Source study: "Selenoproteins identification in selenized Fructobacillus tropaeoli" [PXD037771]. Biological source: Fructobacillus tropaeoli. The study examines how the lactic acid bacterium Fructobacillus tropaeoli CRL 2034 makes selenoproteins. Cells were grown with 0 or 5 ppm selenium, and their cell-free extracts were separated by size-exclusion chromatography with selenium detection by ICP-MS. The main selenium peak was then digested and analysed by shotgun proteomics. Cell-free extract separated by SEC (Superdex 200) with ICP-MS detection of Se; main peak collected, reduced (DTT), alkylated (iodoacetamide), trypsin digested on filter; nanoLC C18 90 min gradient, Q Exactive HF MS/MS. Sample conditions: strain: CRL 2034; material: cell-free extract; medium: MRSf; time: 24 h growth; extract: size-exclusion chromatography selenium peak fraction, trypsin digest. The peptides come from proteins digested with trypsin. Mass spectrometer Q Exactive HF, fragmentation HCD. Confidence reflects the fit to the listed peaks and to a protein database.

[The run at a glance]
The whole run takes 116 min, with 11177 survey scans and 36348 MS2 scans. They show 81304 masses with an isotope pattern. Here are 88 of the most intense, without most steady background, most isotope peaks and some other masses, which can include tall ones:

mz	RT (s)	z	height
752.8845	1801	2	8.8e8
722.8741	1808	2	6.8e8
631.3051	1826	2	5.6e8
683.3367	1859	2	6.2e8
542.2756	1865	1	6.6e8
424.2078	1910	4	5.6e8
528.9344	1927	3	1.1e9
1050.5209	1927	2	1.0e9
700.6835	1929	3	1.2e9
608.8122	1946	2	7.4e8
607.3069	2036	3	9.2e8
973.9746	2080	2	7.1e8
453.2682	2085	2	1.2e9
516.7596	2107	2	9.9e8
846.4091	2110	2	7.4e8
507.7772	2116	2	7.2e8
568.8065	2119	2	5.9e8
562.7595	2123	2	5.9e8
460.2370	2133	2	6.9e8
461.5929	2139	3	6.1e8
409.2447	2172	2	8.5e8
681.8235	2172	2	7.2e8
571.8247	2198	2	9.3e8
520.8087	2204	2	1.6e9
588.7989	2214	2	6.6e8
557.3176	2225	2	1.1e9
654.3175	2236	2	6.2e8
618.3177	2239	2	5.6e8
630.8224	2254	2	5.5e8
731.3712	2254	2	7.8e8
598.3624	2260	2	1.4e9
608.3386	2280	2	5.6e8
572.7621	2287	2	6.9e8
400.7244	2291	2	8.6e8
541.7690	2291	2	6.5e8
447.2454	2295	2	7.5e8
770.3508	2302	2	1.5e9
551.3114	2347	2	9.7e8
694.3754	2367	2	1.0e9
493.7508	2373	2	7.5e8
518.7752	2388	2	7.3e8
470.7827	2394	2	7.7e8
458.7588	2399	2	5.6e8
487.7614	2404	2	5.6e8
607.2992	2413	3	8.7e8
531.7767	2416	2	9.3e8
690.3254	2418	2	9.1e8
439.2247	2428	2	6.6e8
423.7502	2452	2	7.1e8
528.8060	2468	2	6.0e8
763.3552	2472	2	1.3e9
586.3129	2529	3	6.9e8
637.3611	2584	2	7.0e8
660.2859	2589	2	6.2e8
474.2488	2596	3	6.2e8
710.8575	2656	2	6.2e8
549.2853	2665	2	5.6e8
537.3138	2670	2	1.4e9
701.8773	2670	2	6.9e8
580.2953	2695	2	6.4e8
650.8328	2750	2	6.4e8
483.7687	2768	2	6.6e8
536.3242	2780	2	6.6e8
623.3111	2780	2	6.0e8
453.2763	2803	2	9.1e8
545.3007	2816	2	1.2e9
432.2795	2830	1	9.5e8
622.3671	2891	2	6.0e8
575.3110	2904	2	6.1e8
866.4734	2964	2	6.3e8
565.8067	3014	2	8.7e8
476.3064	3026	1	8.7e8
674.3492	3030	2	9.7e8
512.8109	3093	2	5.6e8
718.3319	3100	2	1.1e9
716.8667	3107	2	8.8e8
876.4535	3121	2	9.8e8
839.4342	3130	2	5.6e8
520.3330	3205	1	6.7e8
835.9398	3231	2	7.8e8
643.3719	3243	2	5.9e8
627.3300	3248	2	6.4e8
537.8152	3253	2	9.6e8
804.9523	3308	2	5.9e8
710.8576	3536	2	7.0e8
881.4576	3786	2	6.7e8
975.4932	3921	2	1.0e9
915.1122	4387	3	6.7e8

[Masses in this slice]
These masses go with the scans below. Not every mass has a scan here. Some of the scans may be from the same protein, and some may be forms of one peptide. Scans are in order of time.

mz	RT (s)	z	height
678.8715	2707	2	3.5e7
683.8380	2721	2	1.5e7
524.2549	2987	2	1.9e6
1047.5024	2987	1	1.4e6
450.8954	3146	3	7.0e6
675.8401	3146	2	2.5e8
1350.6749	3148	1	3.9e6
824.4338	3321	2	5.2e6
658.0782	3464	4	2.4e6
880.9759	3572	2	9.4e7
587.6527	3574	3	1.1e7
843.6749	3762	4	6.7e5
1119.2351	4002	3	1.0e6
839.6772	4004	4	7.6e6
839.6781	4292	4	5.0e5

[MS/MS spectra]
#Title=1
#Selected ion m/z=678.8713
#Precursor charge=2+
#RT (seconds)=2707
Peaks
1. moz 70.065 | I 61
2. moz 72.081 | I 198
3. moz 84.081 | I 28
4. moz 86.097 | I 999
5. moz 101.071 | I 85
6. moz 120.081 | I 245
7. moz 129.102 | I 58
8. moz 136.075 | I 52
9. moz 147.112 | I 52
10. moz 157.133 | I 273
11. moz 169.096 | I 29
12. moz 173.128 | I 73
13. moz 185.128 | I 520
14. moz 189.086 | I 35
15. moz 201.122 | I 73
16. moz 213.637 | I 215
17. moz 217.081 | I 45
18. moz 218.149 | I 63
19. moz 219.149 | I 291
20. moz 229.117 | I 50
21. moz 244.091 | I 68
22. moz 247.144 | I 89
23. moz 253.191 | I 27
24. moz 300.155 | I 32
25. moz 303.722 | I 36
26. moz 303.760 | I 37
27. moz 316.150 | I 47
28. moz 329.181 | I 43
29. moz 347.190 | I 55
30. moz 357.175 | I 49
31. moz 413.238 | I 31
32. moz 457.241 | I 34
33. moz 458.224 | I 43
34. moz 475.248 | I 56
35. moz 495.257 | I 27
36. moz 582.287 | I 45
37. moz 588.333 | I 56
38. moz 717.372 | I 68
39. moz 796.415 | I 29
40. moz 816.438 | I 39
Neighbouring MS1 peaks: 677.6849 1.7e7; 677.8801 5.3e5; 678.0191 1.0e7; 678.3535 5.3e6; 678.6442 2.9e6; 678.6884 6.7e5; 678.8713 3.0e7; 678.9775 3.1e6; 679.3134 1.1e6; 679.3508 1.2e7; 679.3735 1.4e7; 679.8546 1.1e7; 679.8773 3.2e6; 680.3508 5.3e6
Peak labels: immonium V 72.08, immonium K-NH3 84.08, immonium L/I 86.10, immonium Q 101.07, y1-H2O 129.10, y1 147.11, a2 157.13, b2 185.13, y2-NH3 201.12, y2 218.15, internal LD 229.12, internal DQ 244.09, internal ALD 300.16, y3-H2O 329.18, y3 347.19, internal LDQ 357.18, b4 413.24, y4-H2O 457.24, y4-NH3 458.22, y4 475.25, y5 588.33, y6 717.37, y7 816.44
Sequences that fit:
#1 IALDQVEIQEAK (secure)
Source protein: Large ribosomal subunit assembly factor BipA (bipA, A0A3F3H0F6)

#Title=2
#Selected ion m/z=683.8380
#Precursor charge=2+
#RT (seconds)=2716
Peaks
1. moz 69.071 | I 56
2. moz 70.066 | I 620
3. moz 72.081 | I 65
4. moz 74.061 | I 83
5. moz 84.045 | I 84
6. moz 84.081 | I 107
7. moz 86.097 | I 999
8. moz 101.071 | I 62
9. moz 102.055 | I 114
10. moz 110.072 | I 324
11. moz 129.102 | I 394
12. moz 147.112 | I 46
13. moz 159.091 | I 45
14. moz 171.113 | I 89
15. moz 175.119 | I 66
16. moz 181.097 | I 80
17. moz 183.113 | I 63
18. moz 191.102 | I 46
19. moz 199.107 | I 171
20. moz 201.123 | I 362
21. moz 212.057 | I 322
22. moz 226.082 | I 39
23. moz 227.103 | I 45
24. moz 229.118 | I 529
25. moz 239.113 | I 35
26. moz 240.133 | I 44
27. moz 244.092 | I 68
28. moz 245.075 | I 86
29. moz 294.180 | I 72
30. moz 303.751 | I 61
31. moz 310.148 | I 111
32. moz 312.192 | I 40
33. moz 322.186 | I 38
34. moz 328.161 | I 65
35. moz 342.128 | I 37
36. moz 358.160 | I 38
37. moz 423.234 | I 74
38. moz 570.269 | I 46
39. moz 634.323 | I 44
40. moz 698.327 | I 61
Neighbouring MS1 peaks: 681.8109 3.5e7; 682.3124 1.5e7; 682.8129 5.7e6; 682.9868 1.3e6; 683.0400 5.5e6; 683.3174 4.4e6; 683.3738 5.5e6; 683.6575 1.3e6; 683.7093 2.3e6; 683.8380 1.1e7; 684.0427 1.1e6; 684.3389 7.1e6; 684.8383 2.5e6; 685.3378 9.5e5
Peak labels: immonium P 70.07, immonium T 74.06, immonium E-H2O 84.05, immonium L/I 86.10, immonium Q 101.07, immonium E 102.06, internal PT-CO 171.11, y1 175.12, internal PT-H2O 181.10, internal PT 199.11, a2 201.12, internal EP 227.10, b2 229.12, internal DE 245.08, internal PTL-H2O 294.18, internal PTL 312.19, y2 322.19, internal DEP 342.13, b3 358.16, y3 423.23, y4 570.27, y5 698.33
Sequences that fit:
#1 IDEPTLQM[Oxidation]TFR (secure)
Source protein: Large ribosomal subunit assembly factor BipA (bipA, A0A3F3H0F6)

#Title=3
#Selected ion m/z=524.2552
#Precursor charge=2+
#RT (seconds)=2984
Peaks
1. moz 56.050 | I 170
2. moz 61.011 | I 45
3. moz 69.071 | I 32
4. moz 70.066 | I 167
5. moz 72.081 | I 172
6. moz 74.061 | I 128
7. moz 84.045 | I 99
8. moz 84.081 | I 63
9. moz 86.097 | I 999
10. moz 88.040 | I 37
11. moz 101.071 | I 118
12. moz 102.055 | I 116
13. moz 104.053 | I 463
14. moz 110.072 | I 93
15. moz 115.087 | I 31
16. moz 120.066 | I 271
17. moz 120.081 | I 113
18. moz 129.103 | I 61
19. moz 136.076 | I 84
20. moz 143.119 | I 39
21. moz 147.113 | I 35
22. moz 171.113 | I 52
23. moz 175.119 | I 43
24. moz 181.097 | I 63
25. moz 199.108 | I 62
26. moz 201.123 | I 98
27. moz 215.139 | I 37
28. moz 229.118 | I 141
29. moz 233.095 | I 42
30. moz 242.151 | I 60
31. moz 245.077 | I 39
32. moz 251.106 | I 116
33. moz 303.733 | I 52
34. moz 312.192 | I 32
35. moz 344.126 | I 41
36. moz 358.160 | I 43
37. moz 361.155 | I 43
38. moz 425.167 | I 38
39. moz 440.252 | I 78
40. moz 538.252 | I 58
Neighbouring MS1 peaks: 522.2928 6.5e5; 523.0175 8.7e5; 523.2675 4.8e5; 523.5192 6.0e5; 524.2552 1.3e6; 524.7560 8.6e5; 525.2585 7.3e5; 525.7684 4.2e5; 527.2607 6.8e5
Compared with scan 2, the neutral mass is about 319.17 Da lighter. Recurring here: that scan's b2 and b3. Moved by the same mass: scan 2's y4 to 251.11 (y2 here).
Peak labels: immonium P 70.07, immonium T 74.06, immonium E-H2O 84.05, immonium L/I 86.10, immonium D 88.04, immonium Q 101.07, y1-H2O 102.06, immonium M 104.05, y1 120.07, internal PT-CO 171.11, internal PT-H2O 181.10, internal PT 199.11, a2 201.12, internal TL 215.14, b2 229.12, y2-H2O 233.10, internal LQ 242.15, internal DE 245.08, y2 251.11, internal PTL 312.19, b3 358.16, y3-H2O 361.16, internal PTLQ 440.25, b5-H2O 538.25
Sequences that fit:
#1 IDEPTLQMT (probable)
Source protein: Large ribosomal subunit assembly factor BipA (bipA, A0A3F3H0F6)

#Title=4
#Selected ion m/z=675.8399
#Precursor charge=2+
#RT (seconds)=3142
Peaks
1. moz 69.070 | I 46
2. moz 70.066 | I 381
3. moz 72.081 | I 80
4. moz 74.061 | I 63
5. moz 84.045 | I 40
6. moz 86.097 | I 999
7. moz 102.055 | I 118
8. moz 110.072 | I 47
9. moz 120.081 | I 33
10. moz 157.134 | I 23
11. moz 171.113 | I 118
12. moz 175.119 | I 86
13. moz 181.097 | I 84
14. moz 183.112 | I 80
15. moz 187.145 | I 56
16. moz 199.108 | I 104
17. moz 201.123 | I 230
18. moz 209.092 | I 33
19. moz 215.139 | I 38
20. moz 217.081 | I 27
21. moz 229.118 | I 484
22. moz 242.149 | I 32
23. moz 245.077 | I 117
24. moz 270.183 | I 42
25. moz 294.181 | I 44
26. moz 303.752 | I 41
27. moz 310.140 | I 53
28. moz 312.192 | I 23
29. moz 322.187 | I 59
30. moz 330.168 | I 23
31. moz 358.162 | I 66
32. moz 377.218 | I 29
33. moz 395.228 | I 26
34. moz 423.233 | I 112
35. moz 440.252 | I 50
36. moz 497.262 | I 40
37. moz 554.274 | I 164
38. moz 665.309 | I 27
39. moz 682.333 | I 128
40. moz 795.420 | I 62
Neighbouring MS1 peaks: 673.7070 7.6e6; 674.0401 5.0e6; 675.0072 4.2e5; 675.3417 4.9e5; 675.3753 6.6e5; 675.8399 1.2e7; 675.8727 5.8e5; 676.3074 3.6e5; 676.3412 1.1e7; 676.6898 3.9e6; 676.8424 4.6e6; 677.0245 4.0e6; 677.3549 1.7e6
Relative to scan 2, the neutral mass is about 16.00 Da lighter. The peaks in common include that scan's b2, b3, y1, y2 and y3. Shifted by that mass: that scan's y4 to 554.27, y5 to 682.33.
Peak labels: immonium P 70.07, immonium T 74.06, immonium E-H2O 84.05, immonium L/I 86.10, immonium E 102.06, immonium F 120.08, internal PT-CO 171.11, y1 175.12, internal PT-H2O 181.10, internal TL-CO 187.15, internal PT 199.11, a2 201.12, internal TL 215.14, internal DE-CO 217.08, b2 229.12, internal LQ 242.15, internal DE 245.08, internal PTL-H2O 294.18, internal PTL 312.19, y2 322.19, a3 330.17, b3 358.16, y3 423.23, internal PTLQ 440.25, y8++ 497.26, y4 554.27, y5-NH3 665.31, y5 682.33, y6 795.42
Sequences that fit:
#1 IDEPTLQMTFR (secure)
Source protein: Large ribosomal subunit assembly factor BipA (bipA, A0A3F3H0F6)

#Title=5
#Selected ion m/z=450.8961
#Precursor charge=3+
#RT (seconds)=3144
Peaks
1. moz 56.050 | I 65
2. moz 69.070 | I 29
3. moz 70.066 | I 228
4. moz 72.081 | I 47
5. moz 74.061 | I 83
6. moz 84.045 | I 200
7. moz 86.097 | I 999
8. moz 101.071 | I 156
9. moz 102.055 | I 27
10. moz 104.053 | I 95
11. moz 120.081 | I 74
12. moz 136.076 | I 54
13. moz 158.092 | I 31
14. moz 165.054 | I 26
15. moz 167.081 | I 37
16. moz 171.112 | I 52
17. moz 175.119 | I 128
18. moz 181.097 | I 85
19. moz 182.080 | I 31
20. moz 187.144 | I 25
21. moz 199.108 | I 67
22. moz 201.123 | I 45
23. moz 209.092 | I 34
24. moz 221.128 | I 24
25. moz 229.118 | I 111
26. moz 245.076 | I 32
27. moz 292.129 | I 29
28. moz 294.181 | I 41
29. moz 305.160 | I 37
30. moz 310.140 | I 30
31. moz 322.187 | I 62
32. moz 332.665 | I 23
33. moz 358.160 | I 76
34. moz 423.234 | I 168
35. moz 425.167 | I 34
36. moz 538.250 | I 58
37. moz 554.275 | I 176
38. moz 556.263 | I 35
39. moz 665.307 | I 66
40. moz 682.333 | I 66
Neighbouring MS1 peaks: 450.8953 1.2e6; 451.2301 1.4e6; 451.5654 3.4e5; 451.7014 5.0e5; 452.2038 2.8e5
Same neutral mass as scan 4, in a different charge state and at about the same time. Shared peaks include scan 4's b2, b3, y1, y2, y3, y4 and y5.
Peak labels: immonium P 70.07, immonium T 74.06, immonium E-H2O 84.05, immonium L/I 86.10, immonium Q 101.07, immonium E 102.06, immonium M 104.05, immonium F 120.08, y1-NH3 158.09, internal PT-CO 171.11, y1 175.12, internal PT-H2O 181.10, internal PT 199.11, a2 201.12, b2 229.12, internal DE 245.08, y2-NH3 305.16, y2 322.19, y5-H2O++ 332.67, b3 358.16, y3 423.23, b5-H2O 538.25, y4 554.28, b5 556.26, y5-NH3 665.31, y5 682.33
Sequences that fit:
#1 IDEPTLQMTFR (secure)
Source protein: Large ribosomal subunit assembly factor BipA (bipA, A0A3F3H0F6)

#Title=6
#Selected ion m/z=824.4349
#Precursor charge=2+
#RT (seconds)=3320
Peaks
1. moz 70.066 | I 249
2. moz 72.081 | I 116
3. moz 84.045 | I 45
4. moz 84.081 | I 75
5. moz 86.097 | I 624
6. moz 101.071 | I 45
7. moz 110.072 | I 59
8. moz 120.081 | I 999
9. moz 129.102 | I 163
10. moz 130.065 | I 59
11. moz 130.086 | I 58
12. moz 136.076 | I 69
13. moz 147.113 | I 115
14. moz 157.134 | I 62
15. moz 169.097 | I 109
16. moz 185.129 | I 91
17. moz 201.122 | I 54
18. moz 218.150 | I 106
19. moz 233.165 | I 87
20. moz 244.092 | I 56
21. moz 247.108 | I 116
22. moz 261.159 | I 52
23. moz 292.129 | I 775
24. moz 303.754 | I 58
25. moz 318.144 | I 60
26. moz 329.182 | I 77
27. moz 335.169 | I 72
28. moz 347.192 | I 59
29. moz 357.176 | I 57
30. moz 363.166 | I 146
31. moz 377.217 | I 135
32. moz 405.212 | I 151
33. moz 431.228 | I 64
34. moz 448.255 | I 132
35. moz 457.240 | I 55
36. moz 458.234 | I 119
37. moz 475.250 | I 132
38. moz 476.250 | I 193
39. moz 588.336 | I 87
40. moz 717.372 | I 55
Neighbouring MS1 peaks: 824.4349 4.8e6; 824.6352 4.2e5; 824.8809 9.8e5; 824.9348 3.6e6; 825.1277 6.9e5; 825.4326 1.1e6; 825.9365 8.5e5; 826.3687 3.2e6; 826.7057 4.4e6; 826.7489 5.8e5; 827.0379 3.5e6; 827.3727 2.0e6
Compared with scan 1, this peptide measures about 291.13 Da heavier. The peaks in common include scan 1's y1, y2, y3, y4, y5 and y6. Shifted by that mass: that scan's b2 to 476.25 (b5 here).
Peak labels: immonium V 72.08, immonium E-H2O 84.05, immonium K-NH3 84.08, immonium L/I 86.10, immonium Q 101.07, immonium F 120.08, y1-H2O 129.10, y1-NH3 130.09, y1 147.11, internal IA-CO 157.13, internal IA 185.13, y2-NH3 201.12, y2 218.15, internal FI-CO 233.17, internal DQ 244.09, internal FI 261.16, b3 292.13, y3-H2O 329.18, y3 347.19, internal LDQ 357.18, a4 377.22, b4 405.21, a5 448.26, y4-H2O 457.24, y4 475.25, b5 476.25, y5 588.34, y6 717.37
Sequences that fit:
#1 SGFIALDQVEIQEAK (secure)
Source protein: Large ribosomal subunit assembly factor BipA (bipA, A0A3F3H0F6)

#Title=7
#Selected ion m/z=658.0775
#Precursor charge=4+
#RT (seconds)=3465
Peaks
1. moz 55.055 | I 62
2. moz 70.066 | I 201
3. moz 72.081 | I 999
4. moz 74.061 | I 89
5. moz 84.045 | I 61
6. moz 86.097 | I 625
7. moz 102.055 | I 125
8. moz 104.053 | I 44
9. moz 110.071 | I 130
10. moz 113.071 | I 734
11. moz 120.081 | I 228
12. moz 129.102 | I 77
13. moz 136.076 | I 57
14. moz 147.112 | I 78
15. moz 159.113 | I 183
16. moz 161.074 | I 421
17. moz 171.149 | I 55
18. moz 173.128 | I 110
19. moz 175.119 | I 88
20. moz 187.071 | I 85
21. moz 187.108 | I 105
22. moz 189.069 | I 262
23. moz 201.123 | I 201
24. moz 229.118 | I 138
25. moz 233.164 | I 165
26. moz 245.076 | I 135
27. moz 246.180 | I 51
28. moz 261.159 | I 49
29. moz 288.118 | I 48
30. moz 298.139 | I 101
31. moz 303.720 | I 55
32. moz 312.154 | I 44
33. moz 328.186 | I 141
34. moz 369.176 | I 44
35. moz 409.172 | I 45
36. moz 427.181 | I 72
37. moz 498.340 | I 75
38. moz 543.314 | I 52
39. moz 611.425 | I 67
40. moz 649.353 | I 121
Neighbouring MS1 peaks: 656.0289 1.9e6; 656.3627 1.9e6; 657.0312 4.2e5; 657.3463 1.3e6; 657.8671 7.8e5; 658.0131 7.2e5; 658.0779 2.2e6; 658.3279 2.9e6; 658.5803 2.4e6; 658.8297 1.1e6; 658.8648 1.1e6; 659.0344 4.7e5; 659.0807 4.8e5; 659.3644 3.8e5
Peak labels: immonium P 70.07, immonium V 72.08, immonium T 74.06, immonium E-H2O 84.05, immonium L/I 86.10, immonium E 102.06, immonium M 104.05, immonium H 110.07, internal SV-CO 159.11, a2 161.07, internal IS-CO 173.13, y1 175.12, internal GE 187.07, internal SV 187.11, b2 189.07, internal IS 201.12, internal DI 229.12, internal ED 245.08, internal GET 288.12, internal VDP 312.15, y4 498.34, y5 611.43, y11++ 649.35
Sequences that fit:
#1 GMEDISVGETVVDPAHHDELPLLR (uncertain)
Source protein: Large ribosomal subunit assembly factor BipA (bipA, A0A3F3H0F6), if the peptide is right

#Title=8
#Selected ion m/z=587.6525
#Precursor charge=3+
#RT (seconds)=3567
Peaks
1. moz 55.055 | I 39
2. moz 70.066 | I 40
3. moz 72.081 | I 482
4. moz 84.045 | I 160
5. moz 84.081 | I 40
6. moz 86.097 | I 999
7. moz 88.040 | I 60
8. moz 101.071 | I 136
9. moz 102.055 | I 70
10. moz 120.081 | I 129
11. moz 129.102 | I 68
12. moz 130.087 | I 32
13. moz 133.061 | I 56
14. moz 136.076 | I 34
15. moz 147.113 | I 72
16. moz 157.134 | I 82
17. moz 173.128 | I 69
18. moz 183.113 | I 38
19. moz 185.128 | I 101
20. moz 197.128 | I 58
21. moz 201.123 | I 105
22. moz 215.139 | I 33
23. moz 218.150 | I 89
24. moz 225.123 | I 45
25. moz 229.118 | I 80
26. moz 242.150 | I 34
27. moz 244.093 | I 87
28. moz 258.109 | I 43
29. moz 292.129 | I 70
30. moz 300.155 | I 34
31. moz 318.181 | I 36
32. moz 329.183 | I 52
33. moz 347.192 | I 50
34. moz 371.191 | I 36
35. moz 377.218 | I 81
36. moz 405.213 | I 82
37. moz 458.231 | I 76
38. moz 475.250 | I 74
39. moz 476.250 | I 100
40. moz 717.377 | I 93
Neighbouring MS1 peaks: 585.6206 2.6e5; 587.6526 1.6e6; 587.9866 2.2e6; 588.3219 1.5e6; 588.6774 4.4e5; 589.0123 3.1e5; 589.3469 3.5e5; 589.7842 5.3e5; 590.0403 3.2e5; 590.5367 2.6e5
Compared with scan 6, the neutral mass is about 113.08 Da heavier. The peaks in common include that scan's y1, y2, y3, y4 and y6. Shifted by that mass: scan 6's b3 to 405.21 (b4 here).
Peak labels: immonium V 72.08, immonium E-H2O 84.05, immonium K-NH3 84.08, immonium L/I 86.10, immonium D 88.04, immonium Q 101.07, immonium E 102.06, immonium F 120.08, y1-H2O 129.10, y1-NH3 130.09, y1 147.11, internal IA-CO 157.13, a2 173.13, b2-H2O 183.11, internal IA 185.13, b2 201.12, y2 218.15, internal LD 229.12, internal IQ 242.15, internal DQ 244.09, internal QE 258.11, internal SGF 292.13, internal ALD 300.16, internal GFI 318.18, y3-H2O 329.18, y3 347.19, internal EIQ 371.19, a4 377.22, b4 405.21, y4 475.25, y6 717.38
Sequences that fit:
#1 LSGFIALDQVEIQEAK (probable)
Source protein: Large ribosomal subunit assembly factor BipA (bipA, A0A3F3H0F6)

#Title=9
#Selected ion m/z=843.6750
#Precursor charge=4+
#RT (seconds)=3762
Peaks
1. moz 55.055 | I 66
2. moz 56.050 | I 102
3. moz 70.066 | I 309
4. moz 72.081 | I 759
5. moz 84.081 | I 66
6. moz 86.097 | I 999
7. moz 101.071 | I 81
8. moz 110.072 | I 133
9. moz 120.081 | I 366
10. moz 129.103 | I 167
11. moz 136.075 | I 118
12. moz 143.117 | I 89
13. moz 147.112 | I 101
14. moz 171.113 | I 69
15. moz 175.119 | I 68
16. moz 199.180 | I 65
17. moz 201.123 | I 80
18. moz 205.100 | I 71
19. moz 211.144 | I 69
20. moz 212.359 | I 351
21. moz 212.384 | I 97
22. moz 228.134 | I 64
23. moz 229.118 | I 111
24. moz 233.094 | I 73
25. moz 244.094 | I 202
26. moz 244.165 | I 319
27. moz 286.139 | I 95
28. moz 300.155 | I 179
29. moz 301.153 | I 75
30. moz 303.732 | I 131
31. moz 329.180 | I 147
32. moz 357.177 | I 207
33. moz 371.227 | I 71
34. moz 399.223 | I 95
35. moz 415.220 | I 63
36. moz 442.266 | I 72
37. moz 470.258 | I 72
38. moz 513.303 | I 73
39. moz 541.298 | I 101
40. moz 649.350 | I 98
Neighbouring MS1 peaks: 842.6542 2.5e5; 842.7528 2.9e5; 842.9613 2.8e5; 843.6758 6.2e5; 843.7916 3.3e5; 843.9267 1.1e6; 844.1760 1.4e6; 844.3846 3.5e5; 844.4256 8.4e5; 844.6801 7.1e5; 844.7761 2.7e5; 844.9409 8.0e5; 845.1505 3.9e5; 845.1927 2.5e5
Peak labels: immonium P 70.07, immonium V 72.08, immonium L/I 86.10, a2 101.07, immonium H 110.07, internal AV-CO 143.12, internal AV 171.11, y1 175.12, internal IS 201.12, internal LP 211.14, internal DL 229.12, b3 244.09, internal GDL 286.14, a4 329.18, b4 357.18, internal IAVS 371.23, internal GDLI 399.22, internal DISV 415.22, a5 442.27, b5 470.26, a6 513.30, b6 541.30, y11++ 649.35
Sequences that fit:
#1 AGDLIAVSGM[Oxidation]EDISVGETVVDPAHHDELPLLR (uncertain)
Source protein: Large ribosomal subunit assembly factor BipA (bipA, A0A3F3H0F6), if the peptide is right

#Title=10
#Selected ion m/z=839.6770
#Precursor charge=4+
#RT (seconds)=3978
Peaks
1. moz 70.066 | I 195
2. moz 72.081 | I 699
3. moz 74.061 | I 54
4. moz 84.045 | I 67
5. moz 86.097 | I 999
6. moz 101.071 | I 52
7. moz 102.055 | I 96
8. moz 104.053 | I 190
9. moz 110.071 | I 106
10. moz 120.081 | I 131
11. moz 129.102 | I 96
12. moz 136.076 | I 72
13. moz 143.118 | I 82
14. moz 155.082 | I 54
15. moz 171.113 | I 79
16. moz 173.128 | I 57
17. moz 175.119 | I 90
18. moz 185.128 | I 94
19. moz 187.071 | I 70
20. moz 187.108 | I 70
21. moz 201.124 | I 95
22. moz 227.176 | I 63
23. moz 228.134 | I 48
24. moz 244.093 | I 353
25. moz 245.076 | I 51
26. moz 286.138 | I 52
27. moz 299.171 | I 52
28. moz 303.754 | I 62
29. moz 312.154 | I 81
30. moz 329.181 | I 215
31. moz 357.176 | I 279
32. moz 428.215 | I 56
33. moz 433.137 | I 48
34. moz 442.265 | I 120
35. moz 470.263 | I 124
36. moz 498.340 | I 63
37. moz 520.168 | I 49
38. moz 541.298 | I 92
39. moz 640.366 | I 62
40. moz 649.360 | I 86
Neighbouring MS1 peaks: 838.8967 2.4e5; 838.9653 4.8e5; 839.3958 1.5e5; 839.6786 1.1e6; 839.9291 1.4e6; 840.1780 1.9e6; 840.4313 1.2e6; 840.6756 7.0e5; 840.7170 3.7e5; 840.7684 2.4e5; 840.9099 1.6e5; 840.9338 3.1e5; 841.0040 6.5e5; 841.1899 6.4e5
Peak labels: immonium P 70.07, immonium V 72.08, immonium T 74.06, immonium E-H2O 84.05, immonium L/I 86.10, a2 101.07, immonium E 102.06, immonium M 104.05, immonium H 110.07, internal AV-CO 143.12, internal AV 171.11, internal IS-CO 173.13, y1 175.12, internal IA 185.13, internal GE 187.07, internal VS 187.11, internal IS 201.12, internal LI 227.18, b3 244.09, internal ED 245.08, internal GDL 286.14, internal VDP 312.15, a4 329.18, b4 357.18, internal GMED 433.14, a5 442.27, b5 470.26, y4 498.34, b6 541.30, b7 640.37, y11++ 649.36
Sequences that fit:
#1 AGDLIAVSGMEDISVGETVVDPAHHDELPLLR (probable)
Source protein: Large ribosomal subunit assembly factor BipA (bipA, A0A3F3H0F6)

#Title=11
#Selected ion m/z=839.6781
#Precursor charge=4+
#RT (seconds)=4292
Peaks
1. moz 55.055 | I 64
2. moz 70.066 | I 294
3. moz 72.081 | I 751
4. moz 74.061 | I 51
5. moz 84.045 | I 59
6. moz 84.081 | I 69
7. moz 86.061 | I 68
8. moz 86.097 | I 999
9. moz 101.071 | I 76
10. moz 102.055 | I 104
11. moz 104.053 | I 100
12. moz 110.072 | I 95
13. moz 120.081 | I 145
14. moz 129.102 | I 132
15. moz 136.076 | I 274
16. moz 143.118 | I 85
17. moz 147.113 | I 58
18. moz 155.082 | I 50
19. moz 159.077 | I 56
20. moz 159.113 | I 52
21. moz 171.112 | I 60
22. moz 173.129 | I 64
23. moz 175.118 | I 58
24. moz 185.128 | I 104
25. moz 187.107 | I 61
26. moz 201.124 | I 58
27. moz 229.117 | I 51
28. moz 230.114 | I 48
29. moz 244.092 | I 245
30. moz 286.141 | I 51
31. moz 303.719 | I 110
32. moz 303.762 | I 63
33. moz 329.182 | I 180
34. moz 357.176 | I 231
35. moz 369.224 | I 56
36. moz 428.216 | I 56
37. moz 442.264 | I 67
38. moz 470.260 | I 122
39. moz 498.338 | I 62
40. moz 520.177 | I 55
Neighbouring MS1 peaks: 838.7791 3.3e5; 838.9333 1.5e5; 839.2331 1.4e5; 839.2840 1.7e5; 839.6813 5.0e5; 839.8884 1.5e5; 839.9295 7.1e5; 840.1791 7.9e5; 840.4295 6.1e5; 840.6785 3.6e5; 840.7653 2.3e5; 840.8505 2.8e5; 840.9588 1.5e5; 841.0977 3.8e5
Same precursor as scan 10, but 5 min later. The peaks in common include scan 10's b3, b4, b5, y1 and y4.
Peak labels: immonium P 70.07, immonium V 72.08, immonium T 74.06, immonium E-H2O 84.05, immonium L/I 86.10, a2 101.07, immonium E 102.06, immonium M 104.05, immonium H 110.07, internal AV-CO 143.12, internal VS-CO 159.11, internal AV 171.11, internal IS-CO 173.13, y1 175.12, internal IA 185.13, internal VS 187.11, internal IS 201.12, internal DL 229.12, b3 244.09, internal GDL 286.14, a4 329.18, b4 357.18, a5 442.26, b5 470.26, y4 498.34
Sequences that fit:
#1 AGDLIAVSGMEDISVGETVVDPAHHDELPLLR (uncertain)
Source protein: Large ribosomal subunit assembly factor BipA (bipA, A0A3F3H0F6), if the peptide is right

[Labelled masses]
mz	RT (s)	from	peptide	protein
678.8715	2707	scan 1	IALDQVEIQEAK	bipA
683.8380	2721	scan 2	IDEPTLQM[Oxidation]TFR	bipA
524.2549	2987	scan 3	IDEPTLQMT	bipA
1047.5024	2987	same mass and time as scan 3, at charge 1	IDEPTLQMT	bipA
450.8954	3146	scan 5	IDEPTLQMTFR	bipA
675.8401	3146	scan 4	IDEPTLQMTFR	bipA
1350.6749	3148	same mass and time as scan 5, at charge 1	IDEPTLQMTFR	bipA
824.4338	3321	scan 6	SGFIALDQVEIQEAK	bipA
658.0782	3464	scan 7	GMEDISVGETVVDPAHHDELPLLR (uncertain)	bipA, if the peptide is right
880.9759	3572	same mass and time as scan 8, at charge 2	LSGFIALDQVEIQEAK	bipA
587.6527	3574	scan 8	LSGFIALDQVEIQEAK	bipA
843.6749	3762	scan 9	AGDLIAVSGM[Oxidation]EDISVGETVVDPAHHDELPLLR (uncertain)	bipA, if the peptide is right
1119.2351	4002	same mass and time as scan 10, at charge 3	AGDLIAVSGMEDISVGETVVDPAHHDELPLLR	bipA
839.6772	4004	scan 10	AGDLIAVSGMEDISVGETVVDPAHHDELPLLR	bipA
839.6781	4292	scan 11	AGDLIAVSGMEDISVGETVVDPAHHDELPLLR (uncertain)	bipA, if the peptide is right

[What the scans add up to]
- Scans 1, 2, 3, 4, 5, 6, 8 and 10: 6 peptides of Large ribosomal subunit assembly factor BipA (bipA, A0A3F3H0F6). These scans cover residues 261-319 of its 612 residues. Scans 7, 9 and 11 may belong here too.